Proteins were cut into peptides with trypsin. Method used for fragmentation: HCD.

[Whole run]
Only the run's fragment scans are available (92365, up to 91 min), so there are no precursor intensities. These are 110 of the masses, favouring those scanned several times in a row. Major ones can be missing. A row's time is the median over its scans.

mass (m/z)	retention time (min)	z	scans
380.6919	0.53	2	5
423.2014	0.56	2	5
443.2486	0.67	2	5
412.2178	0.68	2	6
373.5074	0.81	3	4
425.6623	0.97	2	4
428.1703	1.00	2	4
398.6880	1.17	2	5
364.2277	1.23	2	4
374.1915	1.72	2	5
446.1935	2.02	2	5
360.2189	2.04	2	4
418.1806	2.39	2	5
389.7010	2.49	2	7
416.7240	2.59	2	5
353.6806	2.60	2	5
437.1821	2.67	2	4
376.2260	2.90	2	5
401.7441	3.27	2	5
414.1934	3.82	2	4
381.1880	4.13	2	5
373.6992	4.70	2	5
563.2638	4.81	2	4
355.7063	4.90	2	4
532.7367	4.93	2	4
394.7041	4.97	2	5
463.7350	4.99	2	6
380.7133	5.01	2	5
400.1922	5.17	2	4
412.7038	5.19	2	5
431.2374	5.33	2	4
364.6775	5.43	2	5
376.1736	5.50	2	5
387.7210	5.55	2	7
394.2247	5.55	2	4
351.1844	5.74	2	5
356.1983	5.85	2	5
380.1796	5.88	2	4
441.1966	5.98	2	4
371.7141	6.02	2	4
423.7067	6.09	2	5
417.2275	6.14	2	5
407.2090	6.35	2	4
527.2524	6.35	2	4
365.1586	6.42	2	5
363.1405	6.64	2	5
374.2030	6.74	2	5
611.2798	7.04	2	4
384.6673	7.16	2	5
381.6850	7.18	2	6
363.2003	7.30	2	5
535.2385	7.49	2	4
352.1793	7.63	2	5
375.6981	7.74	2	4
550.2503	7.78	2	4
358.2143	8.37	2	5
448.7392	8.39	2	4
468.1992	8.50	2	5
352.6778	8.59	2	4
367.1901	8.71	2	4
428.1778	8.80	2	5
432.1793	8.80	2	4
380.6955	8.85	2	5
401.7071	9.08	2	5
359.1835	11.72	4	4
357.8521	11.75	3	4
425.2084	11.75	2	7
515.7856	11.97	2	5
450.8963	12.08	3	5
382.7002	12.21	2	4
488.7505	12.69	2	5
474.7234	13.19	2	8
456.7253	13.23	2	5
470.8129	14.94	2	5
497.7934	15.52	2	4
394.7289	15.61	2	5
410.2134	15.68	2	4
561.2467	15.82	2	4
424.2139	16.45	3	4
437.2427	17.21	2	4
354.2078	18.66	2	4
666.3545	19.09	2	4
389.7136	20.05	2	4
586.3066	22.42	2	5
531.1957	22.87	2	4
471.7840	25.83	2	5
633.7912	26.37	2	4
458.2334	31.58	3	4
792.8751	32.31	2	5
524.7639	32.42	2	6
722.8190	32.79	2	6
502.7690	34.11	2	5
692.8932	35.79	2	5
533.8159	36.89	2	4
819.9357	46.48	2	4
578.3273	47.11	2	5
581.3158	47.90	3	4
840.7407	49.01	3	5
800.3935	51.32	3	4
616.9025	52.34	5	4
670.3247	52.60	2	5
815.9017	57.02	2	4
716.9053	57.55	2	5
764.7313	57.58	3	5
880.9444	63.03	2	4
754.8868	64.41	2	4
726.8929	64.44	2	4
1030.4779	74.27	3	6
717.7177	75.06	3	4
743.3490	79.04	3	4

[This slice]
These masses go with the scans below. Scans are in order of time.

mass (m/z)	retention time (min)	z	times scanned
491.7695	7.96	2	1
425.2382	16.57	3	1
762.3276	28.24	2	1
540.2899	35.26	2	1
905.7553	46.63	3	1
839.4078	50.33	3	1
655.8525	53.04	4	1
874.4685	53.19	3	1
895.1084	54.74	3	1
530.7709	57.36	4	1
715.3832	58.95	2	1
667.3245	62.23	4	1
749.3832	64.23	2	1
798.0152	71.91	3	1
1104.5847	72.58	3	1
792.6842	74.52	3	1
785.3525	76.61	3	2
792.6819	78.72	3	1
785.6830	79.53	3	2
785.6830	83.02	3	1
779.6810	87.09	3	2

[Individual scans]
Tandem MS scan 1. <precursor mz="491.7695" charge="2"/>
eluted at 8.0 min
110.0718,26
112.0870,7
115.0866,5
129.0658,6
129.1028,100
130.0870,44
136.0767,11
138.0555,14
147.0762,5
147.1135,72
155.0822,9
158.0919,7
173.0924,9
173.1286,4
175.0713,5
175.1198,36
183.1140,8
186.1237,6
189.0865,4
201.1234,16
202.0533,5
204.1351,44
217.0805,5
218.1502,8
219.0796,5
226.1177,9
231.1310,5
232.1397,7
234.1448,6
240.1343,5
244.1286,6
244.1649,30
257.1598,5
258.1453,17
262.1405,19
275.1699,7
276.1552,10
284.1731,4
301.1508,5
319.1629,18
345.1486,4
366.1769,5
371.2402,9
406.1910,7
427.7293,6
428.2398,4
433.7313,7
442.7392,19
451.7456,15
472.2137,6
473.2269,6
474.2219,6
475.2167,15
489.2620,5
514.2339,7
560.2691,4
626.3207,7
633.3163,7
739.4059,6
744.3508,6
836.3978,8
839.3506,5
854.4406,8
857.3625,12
Peak annotations: 110.0718 (imm. H) | 129.1028 (y_1-H2O) | 130.0870 (y_1-NH3) | 147.1135 (y_1) | 201.1234 (y_2-NH3) | 218.1502 (y_2) | 226.1177 (b_2-H2O) | 244.1286 (b_2) | 366.1769 (int DIH) | 427.7293 (y_8²⁺) | 489.2620 (y_5) | 626.3207 (y_6) | 739.4059 (y_7) | 854.4406 (y_8)
Best match: KDIHAEAAK, 90%

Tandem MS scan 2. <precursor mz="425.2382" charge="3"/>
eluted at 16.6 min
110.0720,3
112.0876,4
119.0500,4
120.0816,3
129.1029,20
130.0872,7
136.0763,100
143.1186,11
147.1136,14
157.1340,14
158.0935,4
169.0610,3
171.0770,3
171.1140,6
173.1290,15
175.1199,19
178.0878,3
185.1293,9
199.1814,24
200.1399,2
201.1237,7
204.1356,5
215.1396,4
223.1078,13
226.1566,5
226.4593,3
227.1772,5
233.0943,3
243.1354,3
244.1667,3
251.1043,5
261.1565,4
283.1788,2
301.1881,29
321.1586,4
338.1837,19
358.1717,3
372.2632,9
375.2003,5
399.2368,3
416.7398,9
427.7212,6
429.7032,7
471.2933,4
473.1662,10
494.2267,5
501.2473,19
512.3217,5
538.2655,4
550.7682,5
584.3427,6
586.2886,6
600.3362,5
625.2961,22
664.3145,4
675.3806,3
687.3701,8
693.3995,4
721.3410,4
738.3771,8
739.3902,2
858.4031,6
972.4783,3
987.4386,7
Peak annotations: no ion series assigned
Best match: none found

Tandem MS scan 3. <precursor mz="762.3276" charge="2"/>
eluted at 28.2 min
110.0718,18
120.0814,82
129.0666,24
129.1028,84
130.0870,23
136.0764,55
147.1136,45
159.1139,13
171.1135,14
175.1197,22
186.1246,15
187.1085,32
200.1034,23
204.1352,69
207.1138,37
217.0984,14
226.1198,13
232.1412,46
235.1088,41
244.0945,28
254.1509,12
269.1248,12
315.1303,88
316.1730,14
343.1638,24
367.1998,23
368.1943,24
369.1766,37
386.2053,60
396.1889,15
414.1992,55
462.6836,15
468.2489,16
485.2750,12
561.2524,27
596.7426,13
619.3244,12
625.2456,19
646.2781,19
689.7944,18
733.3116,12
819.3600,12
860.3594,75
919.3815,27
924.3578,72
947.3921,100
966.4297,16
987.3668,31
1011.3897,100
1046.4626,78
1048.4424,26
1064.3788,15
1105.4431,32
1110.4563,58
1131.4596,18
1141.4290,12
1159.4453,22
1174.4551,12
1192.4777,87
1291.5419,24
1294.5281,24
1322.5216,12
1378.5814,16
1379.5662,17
Peak annotations: 129.0666 (b_2) | 175.1197 (y_1) | 200.1034 (b_3) | 232.1412 (y_2) | 244.0945 (int GAD) | 315.1303 (b_4) | 343.1638 (int GADV) | 386.2053 (a_5) | 396.1889 (b_5-H2O) | 414.1992 (b_5) | 462.6836 (y_8²⁺) | 625.2456 (y_5) | 860.3594 (y_8-CH4SO) | 924.3578 (y_8) | 947.3921 (y_9-CH4SO) | 1011.3897 (y_9) | 1046.4626 (y_10-CH4SO) | 1110.4563 (y_10)
Best match: AGADVVSPSDM[Oxidation]MDGR, 50%; AGADVVSPSDMM[Oxidation]DGR, 50%

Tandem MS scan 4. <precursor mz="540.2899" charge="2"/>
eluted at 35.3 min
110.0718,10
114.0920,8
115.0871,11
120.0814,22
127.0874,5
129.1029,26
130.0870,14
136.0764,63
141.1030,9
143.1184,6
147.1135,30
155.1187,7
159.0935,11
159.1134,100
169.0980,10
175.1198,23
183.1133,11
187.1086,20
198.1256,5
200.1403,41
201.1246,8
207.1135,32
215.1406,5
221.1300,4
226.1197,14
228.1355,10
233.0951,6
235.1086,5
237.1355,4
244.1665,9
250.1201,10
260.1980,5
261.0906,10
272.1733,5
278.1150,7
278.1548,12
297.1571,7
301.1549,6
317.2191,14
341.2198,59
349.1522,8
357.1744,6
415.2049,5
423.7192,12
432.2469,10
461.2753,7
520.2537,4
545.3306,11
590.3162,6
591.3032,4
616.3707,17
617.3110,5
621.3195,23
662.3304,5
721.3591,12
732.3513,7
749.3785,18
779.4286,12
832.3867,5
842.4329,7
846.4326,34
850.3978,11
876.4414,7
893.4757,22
Peak annotations: 129.1029 (y_1-H2O) | 130.0870 (y_1-NH3) | 136.0764 (imm. Y) | 147.1135 (y_1) | 159.1134 (a_2) | 169.0980 (b_2-H2O) | 187.1086 (b_2) | 260.1980 (y_2) | 301.1549 (b_3) | 317.2191 (y_3) | 349.1522 (int NYA) | 432.2469 (y_4) | 545.3306 (y_5) | 616.3707 (y_6) | 779.4286 (y_7) | 876.4414 (y_8-NH3) | 893.4757 (y_8)
Best match: SVNYALDGLK, 99%

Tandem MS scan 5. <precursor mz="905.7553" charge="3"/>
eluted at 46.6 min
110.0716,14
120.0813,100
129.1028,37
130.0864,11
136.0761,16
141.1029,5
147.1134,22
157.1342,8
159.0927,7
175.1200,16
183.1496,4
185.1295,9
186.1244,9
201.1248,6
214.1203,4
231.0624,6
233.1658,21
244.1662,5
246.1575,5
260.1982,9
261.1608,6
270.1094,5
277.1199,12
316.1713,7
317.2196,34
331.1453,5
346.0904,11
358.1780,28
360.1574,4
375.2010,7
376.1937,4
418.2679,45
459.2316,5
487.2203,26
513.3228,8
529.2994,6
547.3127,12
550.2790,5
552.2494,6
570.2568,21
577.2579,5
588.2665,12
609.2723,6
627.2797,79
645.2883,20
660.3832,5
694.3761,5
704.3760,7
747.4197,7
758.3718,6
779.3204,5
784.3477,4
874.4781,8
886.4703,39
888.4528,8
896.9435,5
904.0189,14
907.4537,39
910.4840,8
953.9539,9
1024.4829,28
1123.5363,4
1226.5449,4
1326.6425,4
Peak annotations: 110.0716 (imm. H) | 136.0761 (imm. Y) | 157.1342 (a_2) | 185.1295 (b_2) | 246.1575 (y_2) | 316.1713 (b_3) | 358.1780 (y_3-NH3) | 375.2010 (y_3) | 577.2579 (y_5) | 953.9539 (y_17²⁺) | 1024.4829 (y_9) | 1226.5449 (b_22-H2O²⁺)
Best match: AIMAQYMPLDSQNEVPNHVSDERA, 90%

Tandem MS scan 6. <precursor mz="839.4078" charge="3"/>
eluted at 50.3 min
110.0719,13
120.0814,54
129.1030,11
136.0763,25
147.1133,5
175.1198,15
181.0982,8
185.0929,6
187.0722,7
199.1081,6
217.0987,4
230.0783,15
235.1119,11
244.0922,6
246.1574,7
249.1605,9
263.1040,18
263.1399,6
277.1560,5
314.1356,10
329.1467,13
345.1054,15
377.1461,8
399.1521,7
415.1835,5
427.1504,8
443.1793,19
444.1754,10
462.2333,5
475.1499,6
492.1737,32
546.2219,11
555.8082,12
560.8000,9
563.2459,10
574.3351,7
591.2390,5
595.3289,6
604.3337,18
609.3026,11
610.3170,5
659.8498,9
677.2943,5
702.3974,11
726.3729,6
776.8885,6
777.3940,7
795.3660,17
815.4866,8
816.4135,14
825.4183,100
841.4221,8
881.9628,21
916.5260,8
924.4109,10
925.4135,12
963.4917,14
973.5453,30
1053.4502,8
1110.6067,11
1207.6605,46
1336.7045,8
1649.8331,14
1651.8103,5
Peak annotations: 110.0719 (imm. H) | 120.0814 (imm. F) | 136.0763 (imm. Y) | 175.1198 (y_1) | 181.0982 (int PT-H2O) | 199.1081 (int PT) | 230.0783 (int DN) | 235.1119 (a_2) | 249.1605 (int YL-CO) | 263.1040 (b_2) | 263.1399 (int VY) | 277.1560 (int YL) | 314.1356 (int PTD) | 329.1467 (int NDV) | 345.1054 (int DND) | 377.1461 (b_3) | 443.1793 (int PTDE) | 444.1754 (int DNDV) | 475.1499 (b_4-NH3) | 492.1737 (b_4) | 555.8082 (y_10²⁺) | 563.2459 (a_5) | 574.3351 (y_5) | 591.2390 (b_5) | 595.3289 (y_11-H2O²⁺) | 604.3337 (y_11²⁺) | 659.8498 (y_12-H2O²⁺) | 677.2943 (int PTDEPH) | 702.3974 (y_6) | 726.3729 (y_13²⁺) | 776.8885 (y_14²⁺) | 777.3940 (y_14²⁺ iso1) | 815.4866 (y_7) | 816.4135 (y_15-H2O²⁺) | 825.4183 (y_15²⁺) | 881.9628 (y_16²⁺) | 916.5260 (y_8) | 963.4917 (y_17²⁺) | 973.5453 (y_9) | 1110.6067 (y_10) | 1207.6605 (y_11) | 1336.7045 (y_12) | 1649.8331 (y_15)
Best match: FDNDVYLPTDEPHGTIQATLNR, 99%

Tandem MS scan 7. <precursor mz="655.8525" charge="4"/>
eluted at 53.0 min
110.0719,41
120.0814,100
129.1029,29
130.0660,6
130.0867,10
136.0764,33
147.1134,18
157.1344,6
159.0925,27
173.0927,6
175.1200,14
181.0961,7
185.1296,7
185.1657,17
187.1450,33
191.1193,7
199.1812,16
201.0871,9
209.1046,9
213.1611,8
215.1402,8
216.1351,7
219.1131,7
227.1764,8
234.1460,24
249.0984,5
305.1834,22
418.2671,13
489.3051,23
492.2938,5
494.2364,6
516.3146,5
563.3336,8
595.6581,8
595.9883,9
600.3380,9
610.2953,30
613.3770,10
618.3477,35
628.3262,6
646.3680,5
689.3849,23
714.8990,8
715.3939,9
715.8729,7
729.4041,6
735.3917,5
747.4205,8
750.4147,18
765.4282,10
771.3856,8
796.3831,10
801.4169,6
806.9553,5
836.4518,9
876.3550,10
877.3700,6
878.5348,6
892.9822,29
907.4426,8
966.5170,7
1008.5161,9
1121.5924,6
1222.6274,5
Peak annotations: 110.0719 (imm. H) | 120.0814 (imm. F) | 129.1029 (y_1-H2O) | 130.0867 (y_1-NH3) | 136.0764 (imm. Y) | 147.1134 (y_1) | 157.1344 (int AI-CO) | 173.0927 (int AT) | 185.1296 (int AI) | 187.1450 (int TI-CO) | 191.1193 (int FA-CO) | 199.1812 (a_2) | 201.0871 (int AE) | 209.1046 (int HA) | 215.1402 (int TI) | 216.1351 (y_2-H2O) | 219.1131 (int FA) | 227.1764 (b_2) | 234.1460 (y_2) | 305.1834 (y_3) | 418.2671 (y_4) | 489.3051 (y_5) | 492.2938 (b_4) | 563.3336 (b_5) | 595.6581 (b_16³⁺) | 595.9883 (b_16³⁺ iso1) | 600.3380 (y_6-H2O) | 618.3477 (y_6) | 646.3680 (b_11²⁺) | 689.3849 (y_7) | 714.8990 (b_12²⁺) | 747.4205 (b_7-H2O) | 750.4147 (b_13²⁺) | 765.4282 (b_7) | 806.9553 (b_14²⁺) | 836.4518 (y_8) | 892.9822 (b_16²⁺) | 966.5170 (b_17²⁺) | 1008.5161 (y_10) | 1121.5924 (y_11)
Best match: LLQHATTIYLHHAIGDFAEALASK, 99%

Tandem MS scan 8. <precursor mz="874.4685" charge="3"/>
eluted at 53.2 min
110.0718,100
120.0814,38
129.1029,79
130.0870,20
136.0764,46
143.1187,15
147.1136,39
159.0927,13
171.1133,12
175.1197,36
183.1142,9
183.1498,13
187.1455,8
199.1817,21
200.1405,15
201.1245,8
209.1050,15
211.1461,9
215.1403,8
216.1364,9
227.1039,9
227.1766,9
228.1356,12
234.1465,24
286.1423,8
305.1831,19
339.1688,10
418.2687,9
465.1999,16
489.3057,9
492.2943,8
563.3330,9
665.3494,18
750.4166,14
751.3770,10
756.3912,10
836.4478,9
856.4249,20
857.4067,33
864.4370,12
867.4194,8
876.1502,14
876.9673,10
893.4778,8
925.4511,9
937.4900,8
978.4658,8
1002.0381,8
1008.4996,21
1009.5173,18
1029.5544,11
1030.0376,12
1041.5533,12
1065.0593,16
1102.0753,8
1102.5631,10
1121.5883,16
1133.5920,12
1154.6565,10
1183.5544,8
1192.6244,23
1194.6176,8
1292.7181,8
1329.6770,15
Peak annotations: 110.0718 (imm. H) | 120.0814 (imm. F) | 129.1029 (y_1-H2O) | 130.0870 (y_1-NH3) | 136.0764 (imm. Y) | 143.1187 (int IG-CO) | 147.1136 (y_1) | 171.1133 (int IG) | 187.1455 (int TI-CO) | 199.1817 (a_2) | 201.1245 (y_4-NH3²⁺) | 209.1050 (int HA) | 215.1403 (int TI) | 216.1364 (y_2-H2O) | 227.1766 (b_2) | 234.1465 (y_2) | 286.1423 (int IGD) | 305.1831 (y_3) | 418.2687 (y_4) | 489.3057 (y_5) | 492.2943 (b_4) | 563.3330 (b_5) | 665.3494 (y_13²⁺) | 750.4166 (b_13²⁺) | 836.4478 (y_8) | 1002.0381 (b_18²⁺) | 1008.4996 (y_10) | 1029.5544 (y_19²⁺) | 1065.0593 (y_20²⁺) | 1102.0753 (b_20²⁺) | 1121.5883 (y_11) | 1133.5920 (y_21²⁺) | 1154.6565 (b_10) | 1192.6244 (y_12) | 1329.6770 (y_13)
Best match: LLQHATTIYLHHAIGDFAEALASK via the M+1 peak, 99%

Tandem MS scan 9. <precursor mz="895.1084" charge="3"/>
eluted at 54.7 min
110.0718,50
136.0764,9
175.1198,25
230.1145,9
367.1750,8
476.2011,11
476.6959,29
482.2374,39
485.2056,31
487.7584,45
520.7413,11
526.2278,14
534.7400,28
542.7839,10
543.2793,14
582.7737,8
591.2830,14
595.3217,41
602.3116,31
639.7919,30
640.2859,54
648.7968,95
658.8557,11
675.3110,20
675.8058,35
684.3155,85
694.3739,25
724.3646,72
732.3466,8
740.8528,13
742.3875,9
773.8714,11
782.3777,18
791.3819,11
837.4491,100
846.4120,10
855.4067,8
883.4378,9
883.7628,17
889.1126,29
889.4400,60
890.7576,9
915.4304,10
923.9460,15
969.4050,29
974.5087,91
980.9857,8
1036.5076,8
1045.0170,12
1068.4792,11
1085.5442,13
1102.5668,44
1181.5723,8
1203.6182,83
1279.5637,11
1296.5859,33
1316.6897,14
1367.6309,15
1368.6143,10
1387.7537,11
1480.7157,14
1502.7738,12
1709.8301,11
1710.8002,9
Peak annotations: 110.0718 (imm. H) | 136.0764 (imm. Y) | 175.1198 (y_1) | 230.1145 (a_2) | 367.1750 (int TQH) | 476.2011 (b_8-H2O²⁺) | 476.6959 (b_8-NH3²⁺) | 482.2374 (y_4) | 485.2056 (b_8²⁺) | 487.7584 (y_8²⁺) | 526.2278 (b_9-NH3²⁺) | 534.7400 (b_9²⁺) | 542.7839 (y_9-H2O²⁺) | 543.2793 (y_9-NH3²⁺) | 582.7737 (b_10-NH3²⁺) | 591.2830 (b_10²⁺) | 595.3217 (y_5) | 602.3116 (y_10²⁺) | 639.7919 (b_11-H2O²⁺) | 640.2859 (b_11-NH3²⁺) | 648.7968 (b_11²⁺) | 658.8557 (y_11²⁺) | 675.3110 (b_12-H2O²⁺) | 675.8058 (b_12-NH3²⁺) | 684.3155 (b_12²⁺) | 694.3739 (y_12²⁺) | 724.3646 (y_6) | 732.3466 (b_13-NH3²⁺) | 740.8528 (b_13²⁺) | 782.3777 (b_14-H2O²⁺) | 791.3819 (b_14²⁺) | 837.4491 (y_7) | 846.4120 (b_15-H2O²⁺) | 855.4067 (b_15²⁺) | 889.1126 (p-H2O³⁺) | 889.4400 (p-NH3³⁺) | 915.4304 (b_16-NH3²⁺) | 923.9460 (b_16²⁺) | 969.4050 (b_8) | 974.5087 (y_8) | 1068.4792 (b_9) | 1085.5442 (y_9-NH3) | 1102.5668 (y_9) | 1203.6182 (y_10) | 1279.5637 (b_11-NH3) | 1296.5859 (b_11) | 1316.6897 (y_11) | 1367.6309 (b_12) | 1480.7157 (b_13) | 1502.7738 (y_13) | 1709.8301 (b_15)
Best match: QESDRHTDVLDAITQHLEIGSYR, 99%

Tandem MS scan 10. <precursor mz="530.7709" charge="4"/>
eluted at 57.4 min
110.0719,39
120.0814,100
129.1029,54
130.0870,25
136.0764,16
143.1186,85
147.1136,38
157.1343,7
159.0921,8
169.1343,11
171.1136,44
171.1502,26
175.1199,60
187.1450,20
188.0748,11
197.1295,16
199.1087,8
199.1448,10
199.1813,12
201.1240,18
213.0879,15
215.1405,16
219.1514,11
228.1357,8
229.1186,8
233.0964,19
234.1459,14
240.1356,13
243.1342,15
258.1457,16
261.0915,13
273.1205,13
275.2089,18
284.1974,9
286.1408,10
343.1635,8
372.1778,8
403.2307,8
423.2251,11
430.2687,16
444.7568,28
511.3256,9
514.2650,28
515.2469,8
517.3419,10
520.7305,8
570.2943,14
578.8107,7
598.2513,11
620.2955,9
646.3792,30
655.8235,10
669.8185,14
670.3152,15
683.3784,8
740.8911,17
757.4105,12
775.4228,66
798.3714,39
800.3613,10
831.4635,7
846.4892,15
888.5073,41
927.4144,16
Peak annotations: 110.0719 (imm. H) | 120.0814 (imm. F) | 129.1029 (y_1-H2O) | 130.0870 (y_1-NH3) | 147.1136 (y_1) | 219.1514 (a_2) | 258.1457 (y_2-H2O) | 423.2251 (y_3) | 520.7305 (b_8²⁺) | 570.2943 (y_4) | 669.8185 (b_11²⁺) | 670.3152 (b_11²⁺ iso1) | 683.3784 (y_5)
Best match: VFQHEFDHLQGVLFFEK, 90%

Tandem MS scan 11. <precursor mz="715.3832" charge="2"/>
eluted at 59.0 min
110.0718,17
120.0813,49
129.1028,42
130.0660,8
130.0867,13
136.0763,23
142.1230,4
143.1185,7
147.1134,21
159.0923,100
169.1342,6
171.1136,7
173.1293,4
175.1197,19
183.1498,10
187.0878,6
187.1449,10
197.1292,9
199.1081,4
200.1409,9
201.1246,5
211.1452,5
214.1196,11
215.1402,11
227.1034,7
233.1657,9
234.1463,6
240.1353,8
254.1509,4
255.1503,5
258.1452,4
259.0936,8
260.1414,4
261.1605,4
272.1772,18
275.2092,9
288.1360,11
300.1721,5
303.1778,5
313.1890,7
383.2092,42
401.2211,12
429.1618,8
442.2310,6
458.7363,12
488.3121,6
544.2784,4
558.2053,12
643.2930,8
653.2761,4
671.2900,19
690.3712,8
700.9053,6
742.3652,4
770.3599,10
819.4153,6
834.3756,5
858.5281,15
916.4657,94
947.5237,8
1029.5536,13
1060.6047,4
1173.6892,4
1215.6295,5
Peak annotations: 129.1028 (y_1-H2O) | 130.0867 (y_1-NH3) | 147.1134 (y_1) | 159.0923 (imm. W) | 183.1498 (int LP-CO) | 187.1449 (a_2) | 197.1292 (b_2-H2O) | 199.1081 (int PE-CO) | 211.1452 (int LP) | 215.1402 (b_2) | 227.1034 (int PE) | 260.1414 (int TW-CO) | 272.1772 (int WL-CO) | 288.1360 (int TW) | 300.1721 (int WL) | 383.2092 (b_3-H2O) | 401.2211 (b_3) | 429.1618 (int PESD) | 458.7363 (y_8²⁺) | 488.3121 (y_4) | 558.2053 (int PESDE) | 671.2900 (int PESDEL) | 690.3712 (y_6) | 819.4153 (y_7) | 916.4657 (y_8) | 1029.5536 (y_9) | 1215.6295 (y_10)
Best match: LTWLPESDELVK, 99%

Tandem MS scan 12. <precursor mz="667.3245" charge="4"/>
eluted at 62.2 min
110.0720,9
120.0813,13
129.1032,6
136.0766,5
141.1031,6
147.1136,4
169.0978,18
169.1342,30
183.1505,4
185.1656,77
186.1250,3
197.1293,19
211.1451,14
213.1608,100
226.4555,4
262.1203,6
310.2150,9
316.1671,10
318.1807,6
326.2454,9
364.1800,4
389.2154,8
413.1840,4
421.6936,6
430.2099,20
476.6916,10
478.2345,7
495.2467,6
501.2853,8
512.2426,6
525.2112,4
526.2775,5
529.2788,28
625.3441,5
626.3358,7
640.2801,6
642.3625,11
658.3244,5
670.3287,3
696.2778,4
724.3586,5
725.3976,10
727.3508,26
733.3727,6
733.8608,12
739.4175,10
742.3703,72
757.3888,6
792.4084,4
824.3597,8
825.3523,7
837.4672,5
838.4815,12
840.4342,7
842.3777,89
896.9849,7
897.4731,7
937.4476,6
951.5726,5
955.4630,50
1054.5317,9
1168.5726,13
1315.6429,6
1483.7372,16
Compared with scan 9, this peptide measures about 17.03 Da lighter. Recurring here: that scan's y_6. Shifted by that mass, divided by the ion's charge: scan 9's b_8²⁺ to 476.6916, b_11²⁺ to 640.2801.
Peak annotations: 110.0720 (imm. H) | 136.0766 (imm. Y) | 476.6916 (b_8²⁺) | 640.2801 (b_11²⁺) | 724.3586 (y_6)
Best match: [Gln->pyro-Glu]-QESDRHTDVLDAITQHLEIGSYR, 60%

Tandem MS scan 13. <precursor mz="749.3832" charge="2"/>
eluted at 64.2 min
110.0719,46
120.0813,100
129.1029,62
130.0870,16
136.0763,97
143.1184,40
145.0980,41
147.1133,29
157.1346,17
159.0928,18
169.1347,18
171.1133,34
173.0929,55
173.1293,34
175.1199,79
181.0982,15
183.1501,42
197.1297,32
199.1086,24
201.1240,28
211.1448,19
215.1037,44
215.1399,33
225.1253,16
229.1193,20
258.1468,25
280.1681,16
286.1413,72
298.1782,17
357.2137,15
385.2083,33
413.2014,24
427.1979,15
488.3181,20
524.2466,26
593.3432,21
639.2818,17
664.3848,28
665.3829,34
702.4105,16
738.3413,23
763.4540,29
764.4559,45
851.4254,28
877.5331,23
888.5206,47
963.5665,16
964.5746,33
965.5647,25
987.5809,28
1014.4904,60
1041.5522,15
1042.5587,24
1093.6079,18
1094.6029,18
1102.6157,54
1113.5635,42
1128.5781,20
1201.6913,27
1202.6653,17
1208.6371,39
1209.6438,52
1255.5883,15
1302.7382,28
Peak annotations: 136.0763 (imm. Y) | 175.1199 (y_1) | 215.1037 (b_2) | 258.1468 (a_3) | 286.1413 (b_3) | 357.2137 (a_4) | 385.2083 (b_4) | 524.2466 (y_4) | 639.2818 (y_5) | 738.3413 (y_6) | 851.4254 (y_7) | 1014.4904 (y_8) | 1113.5635 (y_9) | 1208.6371 (b_11) | 1209.6438 (b_11 iso1)
Best match: VDAVVYLVDAYDR, 99%
Likely also present: VPTVDVSVVDLTVR, 2+, precursor 749.93. Ions: 197.1297 (b_2) | 298.1782 (b_3) | 488.3181 (y_4) | 888.5206 (y_8) | 1102.6157 (y_10) | 1201.6913 (y_11) | 1302.7382 (y_12)

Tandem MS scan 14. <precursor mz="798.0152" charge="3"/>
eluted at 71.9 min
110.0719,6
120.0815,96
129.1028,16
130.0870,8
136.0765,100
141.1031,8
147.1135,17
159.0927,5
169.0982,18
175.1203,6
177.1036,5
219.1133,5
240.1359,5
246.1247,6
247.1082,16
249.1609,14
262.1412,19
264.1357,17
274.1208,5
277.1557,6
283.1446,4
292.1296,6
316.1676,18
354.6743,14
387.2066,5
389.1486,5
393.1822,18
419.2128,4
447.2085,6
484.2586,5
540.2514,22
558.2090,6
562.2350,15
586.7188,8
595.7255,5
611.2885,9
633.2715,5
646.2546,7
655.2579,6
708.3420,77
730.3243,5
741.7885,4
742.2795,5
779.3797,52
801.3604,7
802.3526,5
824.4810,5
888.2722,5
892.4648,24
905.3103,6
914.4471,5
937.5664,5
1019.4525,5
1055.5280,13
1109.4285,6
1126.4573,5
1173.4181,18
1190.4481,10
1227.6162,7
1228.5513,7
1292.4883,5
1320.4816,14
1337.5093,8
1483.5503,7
Peak annotations: 120.0815 (imm. F) | 129.1028 (y_1-H2O) | 130.0870 (y_1-NH3) | 136.0765 (imm. Y) | 141.1031 (int AP-CO) | 147.1135 (y_1) | 169.0982 (int AP) | 219.1133 (int AF) | 240.1359 (int APA) | 249.1609 (int YI-CO) | 262.1412 (y_2) | 264.1357 (a_2) | 274.1208 (b_2-H2O) | 277.1557 (int YI) | 292.1296 (b_2) | 316.1676 (int PAF) | 354.6743 (y_6²⁺) | 387.2066 (int APAF) | 389.1486 (b_3-NH3) | 393.1822 (y_3) | 447.2085 (int PAFM) | 540.2514 (y_4) | 562.2350 (int PAFMD) | 611.2885 (y_5) | 708.3420 (y_6) | 779.3797 (y_7) | 892.4648 (y_8) | 905.3103 (b_7) | 1055.5280 (y_9) | 1173.4181 (b_10-NH3) | 1190.4481 (b_10) | 1320.4816 (b_11-NH3) | 1337.5093 (b_11) | 1483.5503 (b_12-NH3)
Best match: QYNM[Oxidation]DNTLDGFYIAPAFMDK and a sodium ion in place of a proton (+21.982 Da), position not fixed by the fragments, 90%

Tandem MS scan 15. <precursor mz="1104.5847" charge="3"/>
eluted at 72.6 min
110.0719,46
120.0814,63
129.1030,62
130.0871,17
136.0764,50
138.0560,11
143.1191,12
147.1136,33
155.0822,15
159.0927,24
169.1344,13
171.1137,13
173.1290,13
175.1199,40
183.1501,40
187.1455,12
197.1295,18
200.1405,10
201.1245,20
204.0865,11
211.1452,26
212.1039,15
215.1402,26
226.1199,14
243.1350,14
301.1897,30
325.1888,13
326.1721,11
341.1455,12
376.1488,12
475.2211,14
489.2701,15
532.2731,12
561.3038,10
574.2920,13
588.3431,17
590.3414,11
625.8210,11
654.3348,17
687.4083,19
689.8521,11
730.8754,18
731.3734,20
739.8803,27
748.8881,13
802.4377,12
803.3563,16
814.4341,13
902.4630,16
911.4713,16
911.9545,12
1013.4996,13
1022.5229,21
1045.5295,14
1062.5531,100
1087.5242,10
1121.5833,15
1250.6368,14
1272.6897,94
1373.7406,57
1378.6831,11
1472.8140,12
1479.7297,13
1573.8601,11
Peak annotations: 120.0814 (imm. F) | 129.1030 (y_1-H2O) | 130.0871 (y_1-NH3) | 136.0764 (imm. Y) | 147.1136 (y_1) | 155.0822 (int GP) | 169.1344 (int PV-CO) | 173.1290 (int TV-CO) | 183.1501 (int PI-CO) | 187.1455 (int TL-CO) | 197.1295 (int PV) | 201.1245 (int TV) | 211.1452 (int PI) | 215.1402 (int TL) | 226.1199 (b_2) | 243.1350 (int LE) | 325.1888 (b_3) | 475.2211 (int PYDV) | 489.2701 (y_4) | 561.3038 (b_11-NH3²⁺) | 574.2920 (int PYDVV) | 588.3431 (y_5) | 625.8210 (b_12-NH3²⁺) | 654.3348 (b_13-NH3²⁺) | 687.4083 (y_6) | 689.8521 (b_14-NH3²⁺) | 739.8803 (b_15-H2O²⁺) | 748.8881 (b_15²⁺) | 802.4377 (y_7) | 911.4713 (b_18-H2O²⁺) | 911.9545 (b_18-NH3²⁺) | 1022.5229 (b_10-NH3) | 1045.5295 (y_9-NH3) | 1062.5531 (y_9) | 1121.5833 (b_11-NH3) | 1250.6368 (b_12-NH3) | 1272.6897 (y_11) | 1373.7406 (y_12) | 1378.6831 (b_14-NH3) | 1472.8140 (y_13) | 1479.7297 (b_15-NH3) | 1573.8601 (y_14)
Best match: QPVGPKPGFMVEGATLETVTPIPYDVVNDLK, 90%

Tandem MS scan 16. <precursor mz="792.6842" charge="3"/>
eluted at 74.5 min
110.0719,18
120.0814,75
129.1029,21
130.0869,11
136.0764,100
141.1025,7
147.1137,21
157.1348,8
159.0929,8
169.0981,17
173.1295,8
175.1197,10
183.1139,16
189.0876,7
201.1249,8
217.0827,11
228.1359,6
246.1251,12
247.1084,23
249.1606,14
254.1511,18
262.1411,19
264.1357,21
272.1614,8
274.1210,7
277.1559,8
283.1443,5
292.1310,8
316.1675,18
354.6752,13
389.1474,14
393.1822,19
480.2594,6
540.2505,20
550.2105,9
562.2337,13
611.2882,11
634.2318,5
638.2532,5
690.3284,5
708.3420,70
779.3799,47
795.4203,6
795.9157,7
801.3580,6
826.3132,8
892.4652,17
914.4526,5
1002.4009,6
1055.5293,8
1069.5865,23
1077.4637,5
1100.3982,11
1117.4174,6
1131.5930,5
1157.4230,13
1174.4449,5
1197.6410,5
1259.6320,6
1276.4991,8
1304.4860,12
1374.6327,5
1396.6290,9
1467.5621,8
Compared with scan 14, the neutral mass is about 15.99 Da lighter. The peaks in common include that scan's y_3, y_4, y_5, y_6, y_6²⁺, y_7, y_8 and y_9. Moved by the same mass: that scan's b_10 to 1174.4449.
Peak annotations: 120.0814 (imm. F) | 129.1029 (y_1-H2O) | 130.0869 (y_1-NH3) | 136.0764 (imm. Y) | 141.1025 (int AP-CO) | 147.1137 (y_1) | 169.0981 (int AP) | 249.1606 (int YI-CO) | 262.1411 (y_2) | 264.1357 (a_2) | 274.1210 (b_2-H2O) | 277.1559 (int YI) | 292.1310 (b_2) | 316.1675 (int PAF) | 354.6752 (y_6²⁺) | 389.1474 (b_3-NH3) | 393.1822 (y_3) | 540.2505 (y_4) | 562.2337 (int PAFMD) | 611.2882 (y_5) | 690.3284 (y_6-H2O) | 708.3420 (y_6) | 779.3799 (y_7) | 892.4652 (y_8) | 1002.4009 (b_8) | 1055.5293 (y_9) | 1100.3982 (b_9-NH3) | 1157.4230 (b_10-NH3) | 1174.4449 (b_10) | 1304.4860 (b_11-NH3) | 1467.5621 (b_12-NH3)
Best match: QYNMDNTLDGFYIAPAFMDK, carrying a sodium ion in place of a proton (+21.982 Da) at an undetermined site, 90%

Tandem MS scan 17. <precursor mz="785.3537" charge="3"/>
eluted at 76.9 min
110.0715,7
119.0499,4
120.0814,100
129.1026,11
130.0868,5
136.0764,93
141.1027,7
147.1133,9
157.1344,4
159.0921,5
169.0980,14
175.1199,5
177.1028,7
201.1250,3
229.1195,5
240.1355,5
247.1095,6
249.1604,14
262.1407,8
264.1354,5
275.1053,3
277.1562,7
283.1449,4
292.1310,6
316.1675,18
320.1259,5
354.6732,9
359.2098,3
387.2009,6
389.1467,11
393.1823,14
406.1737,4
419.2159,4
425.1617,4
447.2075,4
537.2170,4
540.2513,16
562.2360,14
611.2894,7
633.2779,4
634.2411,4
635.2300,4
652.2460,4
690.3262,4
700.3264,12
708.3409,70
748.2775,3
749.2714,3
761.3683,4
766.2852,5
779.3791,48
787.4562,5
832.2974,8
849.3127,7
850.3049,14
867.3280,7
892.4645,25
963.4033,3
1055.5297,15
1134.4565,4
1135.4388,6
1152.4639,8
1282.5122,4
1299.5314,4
Compared with scan 16, this peptide measures about 21.99 Da lighter. The peaks in common include scan 16's y_3, y_4, y_5, y_6, y_6²⁺, y_7, y_8 and y_9. Shifted by that mass: that scan's b_10 to 1152.4639.
Peak annotations: 120.0814 (imm. F) | 129.1026 (y_1-H2O) | 130.0868 (y_1-NH3) | 136.0764 (imm. Y) | 141.1027 (int AP-CO) | 147.1133 (y_1) | 169.0980 (int AP) | 201.1250 (int LD-CO) | 229.1195 (int LD) | 240.1355 (int APA) | 249.1604 (int YI-CO) | 262.1407 (y_2) | 264.1354 (a_2) | 275.1053 (b_2-NH3) | 277.1562 (int YI) | 292.1310 (b_2) | 316.1675 (int PAF) | 320.1259 (int DGF) | 354.6732 (y_6²⁺) | 389.1467 (b_3-NH3) | 393.1823 (y_3) | 406.1737 (b_3) | 447.2075 (int PAFM) | 537.2170 (b_4) | 540.2513 (y_4) | 562.2360 (int PAFMD) | 611.2894 (y_5) | 652.2460 (b_5) | 690.3262 (y_6-H2O) | 708.3409 (y_6) | 748.2775 (b_6-H2O) | 761.3683 (y_7-H2O) | 766.2852 (b_6) | 779.3791 (y_7) | 850.3049 (b_7-NH3) | 867.3280 (b_7) | 892.4645 (y_8) | 1055.5297 (y_9) | 1134.4565 (b_10-H2O) | 1135.4388 (b_10-NH3) | 1152.4639 (b_10) | 1282.5122 (b_11-NH3) | 1299.5314 (b_11)
Best match: QYNMDNTLDGFYIAPAFMDK, 99%

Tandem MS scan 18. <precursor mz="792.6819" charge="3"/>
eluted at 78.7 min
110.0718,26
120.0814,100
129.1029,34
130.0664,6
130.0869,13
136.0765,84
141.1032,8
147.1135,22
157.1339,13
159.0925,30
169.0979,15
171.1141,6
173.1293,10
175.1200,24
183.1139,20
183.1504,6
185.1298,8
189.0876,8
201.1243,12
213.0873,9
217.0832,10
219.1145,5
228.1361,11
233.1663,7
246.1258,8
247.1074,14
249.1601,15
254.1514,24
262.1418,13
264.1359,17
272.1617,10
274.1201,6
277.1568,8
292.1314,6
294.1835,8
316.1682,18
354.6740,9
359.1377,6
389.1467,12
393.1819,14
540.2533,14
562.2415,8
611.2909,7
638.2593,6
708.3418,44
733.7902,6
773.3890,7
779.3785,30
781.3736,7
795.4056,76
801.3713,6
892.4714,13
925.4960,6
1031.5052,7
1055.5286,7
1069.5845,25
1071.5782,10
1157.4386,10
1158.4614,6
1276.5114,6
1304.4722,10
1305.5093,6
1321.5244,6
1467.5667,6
Same precursor as scan 16, but 4 min later. A modification may sit on another residue here, which would move the fragments between the two sites. Shared peaks include that scan's y_3, y_4, y_5, y_6, y_6²⁺, y_7, y_8 and y_9.
Peak annotations: 120.0814 (imm. F) | 129.1029 (y_1-H2O) | 130.0869 (y_1-NH3) | 136.0765 (imm. Y) | 141.1032 (int AP-CO) | 147.1135 (y_1) | 157.1339 (int IA-CO) | 169.0979 (int AP) | 185.1298 (int IA) | 219.1145 (int AF) | 249.1601 (int YI-CO) | 262.1418 (y_2) | 264.1359 (a_2) | 274.1201 (b_2-H2O) | 277.1568 (int YI) | 292.1314 (b_2) | 316.1682 (int PAF) | 354.6740 (y_6²⁺) | 389.1467 (b_3-NH3) | 393.1819 (y_3) | 540.2533 (y_4) | 611.2909 (y_5) | 708.3418 (y_6) | 779.3785 (y_7) | 892.4714 (y_8) | 1055.5286 (y_9) | 1157.4386 (b_10-NH3) | 1321.5244 (b_11) | 1467.5667 (b_12-NH3)
Best match: QYNMDNTLDGFYIAPAFMDK + a sodium ion in place of a proton (+21.982 Da) (site open), 90%

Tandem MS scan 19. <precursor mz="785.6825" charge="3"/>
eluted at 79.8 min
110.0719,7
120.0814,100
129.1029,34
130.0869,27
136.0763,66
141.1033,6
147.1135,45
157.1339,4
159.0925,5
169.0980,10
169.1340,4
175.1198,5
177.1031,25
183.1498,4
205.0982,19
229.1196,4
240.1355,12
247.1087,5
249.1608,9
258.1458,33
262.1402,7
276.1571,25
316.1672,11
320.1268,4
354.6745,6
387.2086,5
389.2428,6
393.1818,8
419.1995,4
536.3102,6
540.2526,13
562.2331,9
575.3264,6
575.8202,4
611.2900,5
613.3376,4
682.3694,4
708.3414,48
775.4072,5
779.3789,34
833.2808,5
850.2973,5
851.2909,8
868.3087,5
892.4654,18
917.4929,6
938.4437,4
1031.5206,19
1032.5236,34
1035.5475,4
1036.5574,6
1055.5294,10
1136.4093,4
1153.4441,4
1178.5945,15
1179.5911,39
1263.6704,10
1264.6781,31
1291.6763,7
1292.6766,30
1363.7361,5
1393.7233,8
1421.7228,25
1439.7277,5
Compared with scan 17, the neutral mass is about 0.99 Da heavier. Recurring here: scan 17's y_3, y_4, y_5, y_6, y_6²⁺, y_7, y_8 and y_9. Shifted by that mass: scan 17's b_7 to 868.3087, b_10 to 1153.4441.
Peak annotations: 120.0814 (imm. F) | 129.1029 (y_1-H2O) | 130.0869 (y_1-NH3) | 136.0763 (imm. Y) | 141.1033 (int AP-CO) | 147.1135 (y_1) | 169.0980 (int AP) | 177.1031 (int GF-CO) | 205.0982 (int GF) | 229.1196 (int LD) | 240.1355 (int APA) | 262.1402 (y_2) | 316.1672 (int PAF) | 320.1268 (int DGF) | 354.6745 (y_6²⁺) | 393.1818 (y_3) | 540.2526 (y_4) | 562.2331 (int PAFMD) | 611.2900 (y_5) | 708.3414 (y_6) | 779.3789 (y_7) | 850.2973 (b_7-H2O) | 851.2909 (b_7-NH3) | 868.3087 (b_7) | 892.4654 (y_8) | 1055.5294 (y_9) | 1153.4441 (b_10)
Best match: QYN[Deamidated]MDNTLDGFYIAPAFMDK, 55%; QYNMDN[Deamidated]TLDGFYIAPAFMDK, 35%

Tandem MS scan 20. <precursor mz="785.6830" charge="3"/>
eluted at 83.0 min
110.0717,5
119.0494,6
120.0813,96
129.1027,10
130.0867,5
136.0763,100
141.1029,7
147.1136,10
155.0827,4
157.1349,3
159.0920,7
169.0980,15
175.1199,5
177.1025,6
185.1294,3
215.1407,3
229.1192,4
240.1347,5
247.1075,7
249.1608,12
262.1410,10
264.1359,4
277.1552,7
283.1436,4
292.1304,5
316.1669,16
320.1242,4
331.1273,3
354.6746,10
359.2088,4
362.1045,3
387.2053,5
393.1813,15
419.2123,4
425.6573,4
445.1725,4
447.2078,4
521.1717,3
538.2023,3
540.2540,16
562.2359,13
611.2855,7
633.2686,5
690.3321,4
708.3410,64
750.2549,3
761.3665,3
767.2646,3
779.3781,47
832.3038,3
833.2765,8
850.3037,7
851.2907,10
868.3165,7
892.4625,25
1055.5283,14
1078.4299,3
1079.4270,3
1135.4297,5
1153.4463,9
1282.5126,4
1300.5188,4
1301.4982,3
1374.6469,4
Against scan 17, this peptide measures about 0.99 Da heavier. The peaks in common include that scan's y_3, y_4, y_5, y_6, y_6²⁺, y_7, y_8 and y_9. Shifted by that mass: scan 17's b_4 to 538.2023, b_6 to 767.2646, b_7 to 868.3165, b_10 to 1153.4463, b_11 to 1300.5188.
Peak annotations: 120.0813 (imm. F) | 129.1027 (y_1-H2O) | 130.0867 (y_1-NH3) | 136.0763 (imm. Y) | 141.1029 (int AP-CO) | 147.1136 (y_1) | 157.1349 (int IA-CO) | 169.0980 (int AP) | 185.1294 (int IA) | 215.1407 (int TL) | 229.1192 (int LD) | 240.1347 (int APA) | 249.1608 (int YI-CO) | 262.1410 (y_2) | 264.1359 (a_2) | 277.1552 (int YI) | 292.1304 (b_2) | 316.1669 (int PAF) | 320.1242 (int DGF) | 331.1273 (int DNT) | 354.6746 (y_6²⁺) | 362.1045 (int N[Deamidated]MD) | 387.2053 (int APAF) | 393.1813 (y_3) | 447.2078 (int PAFM) | 521.1717 (b_4-NH3) | 538.2023 (b_4) | 540.2540 (y_4) | 562.2359 (int PAFMD) | 611.2855 (y_5) | 690.3321 (y_6-H2O) | 708.3410 (y_6) | 761.3665 (y_7-H2O) | 767.2646 (b_6) | 779.3781 (y_7) | 850.3037 (b_7-H2O) | 851.2907 (b_7-NH3) | 868.3165 (b_7) | 892.4625 (y_8) | 1055.5283 (y_9) | 1135.4297 (b_10-H2O) | 1153.4463 (b_10) | 1282.5126 (b_11-H2O) | 1300.5188 (b_11) | 1374.6469 (y_12)
Best match: QYN[Deamidated]MDNTLDGFYIAPAFMDK, 95%

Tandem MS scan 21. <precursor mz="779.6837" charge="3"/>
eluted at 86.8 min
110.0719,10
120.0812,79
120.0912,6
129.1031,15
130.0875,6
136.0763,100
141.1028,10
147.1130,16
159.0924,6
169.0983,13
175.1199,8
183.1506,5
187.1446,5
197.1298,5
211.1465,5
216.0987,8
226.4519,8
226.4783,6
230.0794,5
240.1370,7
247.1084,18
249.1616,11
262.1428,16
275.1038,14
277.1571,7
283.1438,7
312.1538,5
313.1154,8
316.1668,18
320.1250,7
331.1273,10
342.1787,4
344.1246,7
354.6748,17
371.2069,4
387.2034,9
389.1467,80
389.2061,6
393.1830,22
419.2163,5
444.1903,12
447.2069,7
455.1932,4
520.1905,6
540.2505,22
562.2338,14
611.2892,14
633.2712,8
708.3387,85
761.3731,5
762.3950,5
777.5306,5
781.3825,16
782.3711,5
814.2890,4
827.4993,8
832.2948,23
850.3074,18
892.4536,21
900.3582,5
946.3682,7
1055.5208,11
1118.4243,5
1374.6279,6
Compared with scan 17, this peptide measures about 17.01 Da lighter. The peaks in common include scan 17's y_2, y_3, y_4, y_5, y_6, y_6²⁺, y_8 and y_9. Moved by the same mass: that scan's b_7 to 850.3074.
Peak annotations: 120.0812 (imm. F) | 129.1031 (y_1-H2O) | 130.0875 (y_1-NH3) | 136.0763 (imm. Y) | 141.1028 (int AP-CO) | 147.1130 (y_1) | 169.0983 (int AP) | 216.0987 (int NT) | 230.0794 (int DN) | 240.1370 (int APA) | 247.1084 (a_2) | 249.1616 (int YI-CO) | 262.1428 (y_2) | 275.1038 (b_2) | 277.1571 (int YI) | 313.1154 (int DNT-H2O) | 316.1668 (int PAF) | 320.1250 (int DGF) | 331.1273 (int DNT) | 354.6748 (y_6²⁺) | 387.2034 (int APAF) | 389.1467 (b_3) | 393.1830 (y_3) | 447.2069 (int PAFM) | 520.1905 (b_4) | 540.2505 (y_4) | 562.2338 (int PAFMD) | 611.2892 (y_5) | 708.3387 (y_6) | 761.3731 (y_7-H2O) | 832.2948 (b_7-H2O) | 850.3074 (b_7) | 892.4536 (y_8) | 946.3682 (b_8-NH3) | 1055.5208 (y_9) | 1118.4243 (b_10-NH3) | 1374.6279 (y_12)
Best match: [Gln->pyro-Glu]-QYNMDNTLDGFYIAPAFMDK, 90%

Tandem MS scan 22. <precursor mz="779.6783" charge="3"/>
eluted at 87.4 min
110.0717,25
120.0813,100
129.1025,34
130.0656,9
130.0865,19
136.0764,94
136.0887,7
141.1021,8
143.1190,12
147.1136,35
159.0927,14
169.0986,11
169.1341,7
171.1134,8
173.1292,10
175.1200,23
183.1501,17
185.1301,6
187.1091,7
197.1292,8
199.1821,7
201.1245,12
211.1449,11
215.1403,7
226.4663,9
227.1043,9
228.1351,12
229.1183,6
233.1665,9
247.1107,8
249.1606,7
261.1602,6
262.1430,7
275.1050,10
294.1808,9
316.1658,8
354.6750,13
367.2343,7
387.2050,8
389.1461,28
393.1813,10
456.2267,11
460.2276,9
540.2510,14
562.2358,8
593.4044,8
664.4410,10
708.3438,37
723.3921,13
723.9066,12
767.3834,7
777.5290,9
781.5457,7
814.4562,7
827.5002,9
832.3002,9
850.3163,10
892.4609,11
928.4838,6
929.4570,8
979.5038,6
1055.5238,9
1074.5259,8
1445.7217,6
Same precursor as scan 21. Recurring here: scan 21's y_1, y_2, y_3, y_4, y_6, y_6²⁺, y_8 and y_9.
Peak annotations: 120.0813 (imm. F) | 129.1025 (y_1-H2O) | 130.0865 (y_1-NH3) | 136.0764 (imm. Y) | 141.1021 (int AP-CO) | 147.1136 (y_1) | 169.0986 (int AP) | 185.1301 (int IA) | 197.1292 (int TL-H2O) | 201.1245 (int LD-CO) | 215.1403 (int TL) | 229.1183 (int LD) | 247.1107 (a_2) | 262.1430 (y_2) | 275.1050 (b_2) | 316.1658 (int PAF) | 354.6750 (y_6²⁺) | 387.2050 (int APAF) | 389.1461 (b_3) | 393.1813 (y_3) | 540.2510 (y_4) | 562.2358 (int PAFMD) | 708.3438 (y_6) | 832.3002 (b_7-H2O) | 850.3163 (b_7) | 892.4609 (y_8) | 1055.5238 (y_9)
Best match: [Gln->pyro-Glu]-QYNMDNTLDGFYIAPAFMDK, 99%

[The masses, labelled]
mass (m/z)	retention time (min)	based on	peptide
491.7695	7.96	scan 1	KDIHAEAAK
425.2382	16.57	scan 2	no label
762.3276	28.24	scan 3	AGADVVSPSDM[Oxidation]MDGR (site uncertain)
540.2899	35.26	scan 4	SVNYALDGLK
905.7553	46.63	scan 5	AIMAQYMPLDSQNEVPNHVSDERA
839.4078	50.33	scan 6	FDNDVYLPTDEPHGTIQATLNR
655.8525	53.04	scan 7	LLQHATTIYLHHAIGDFAEALASK
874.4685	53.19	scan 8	LLQHATTIYLHHAIGDFAEALASK via the M+1 peak
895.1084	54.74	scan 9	QESDRHTDVLDAITQHLEIGSYR
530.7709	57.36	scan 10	VFQHEFDHLQGVLFFEK
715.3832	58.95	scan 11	LTWLPESDELVK
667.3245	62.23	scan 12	[Gln->pyro-Glu]-QESDRHTDVLDAITQHLEIGSYR (uncertain)
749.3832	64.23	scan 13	VDAVVYLVDAYDR
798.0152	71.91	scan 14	QYNM[Oxidation]DNTLDGFYIAPAFMDK with a sodium ion in place of a proton (+21.982 Da) (unlocalised)
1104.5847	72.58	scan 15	QPVGPKPGFMVEGATLETVTPIPYDVVNDLK
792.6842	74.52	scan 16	QYNMDNTLDGFYIAPAFMDK plus a sodium ion in place of a proton (+21.982 Da), site not determined
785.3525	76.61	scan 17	QYNMDNTLDGFYIAPAFMDK
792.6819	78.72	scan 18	QYNMDNTLDGFYIAPAFMDK with a sodium ion in place of a proton (+21.982 Da); the site is not settled
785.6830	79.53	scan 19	QYN[Deamidated]MDNTLDGFYIAPAFMDK (site uncertain)
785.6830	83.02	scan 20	QYN[Deamidated]MDNTLDGFYIAPAFMDK
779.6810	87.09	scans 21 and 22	[Gln->pyro-Glu]-QYNMDNTLDGFYIAPAFMDK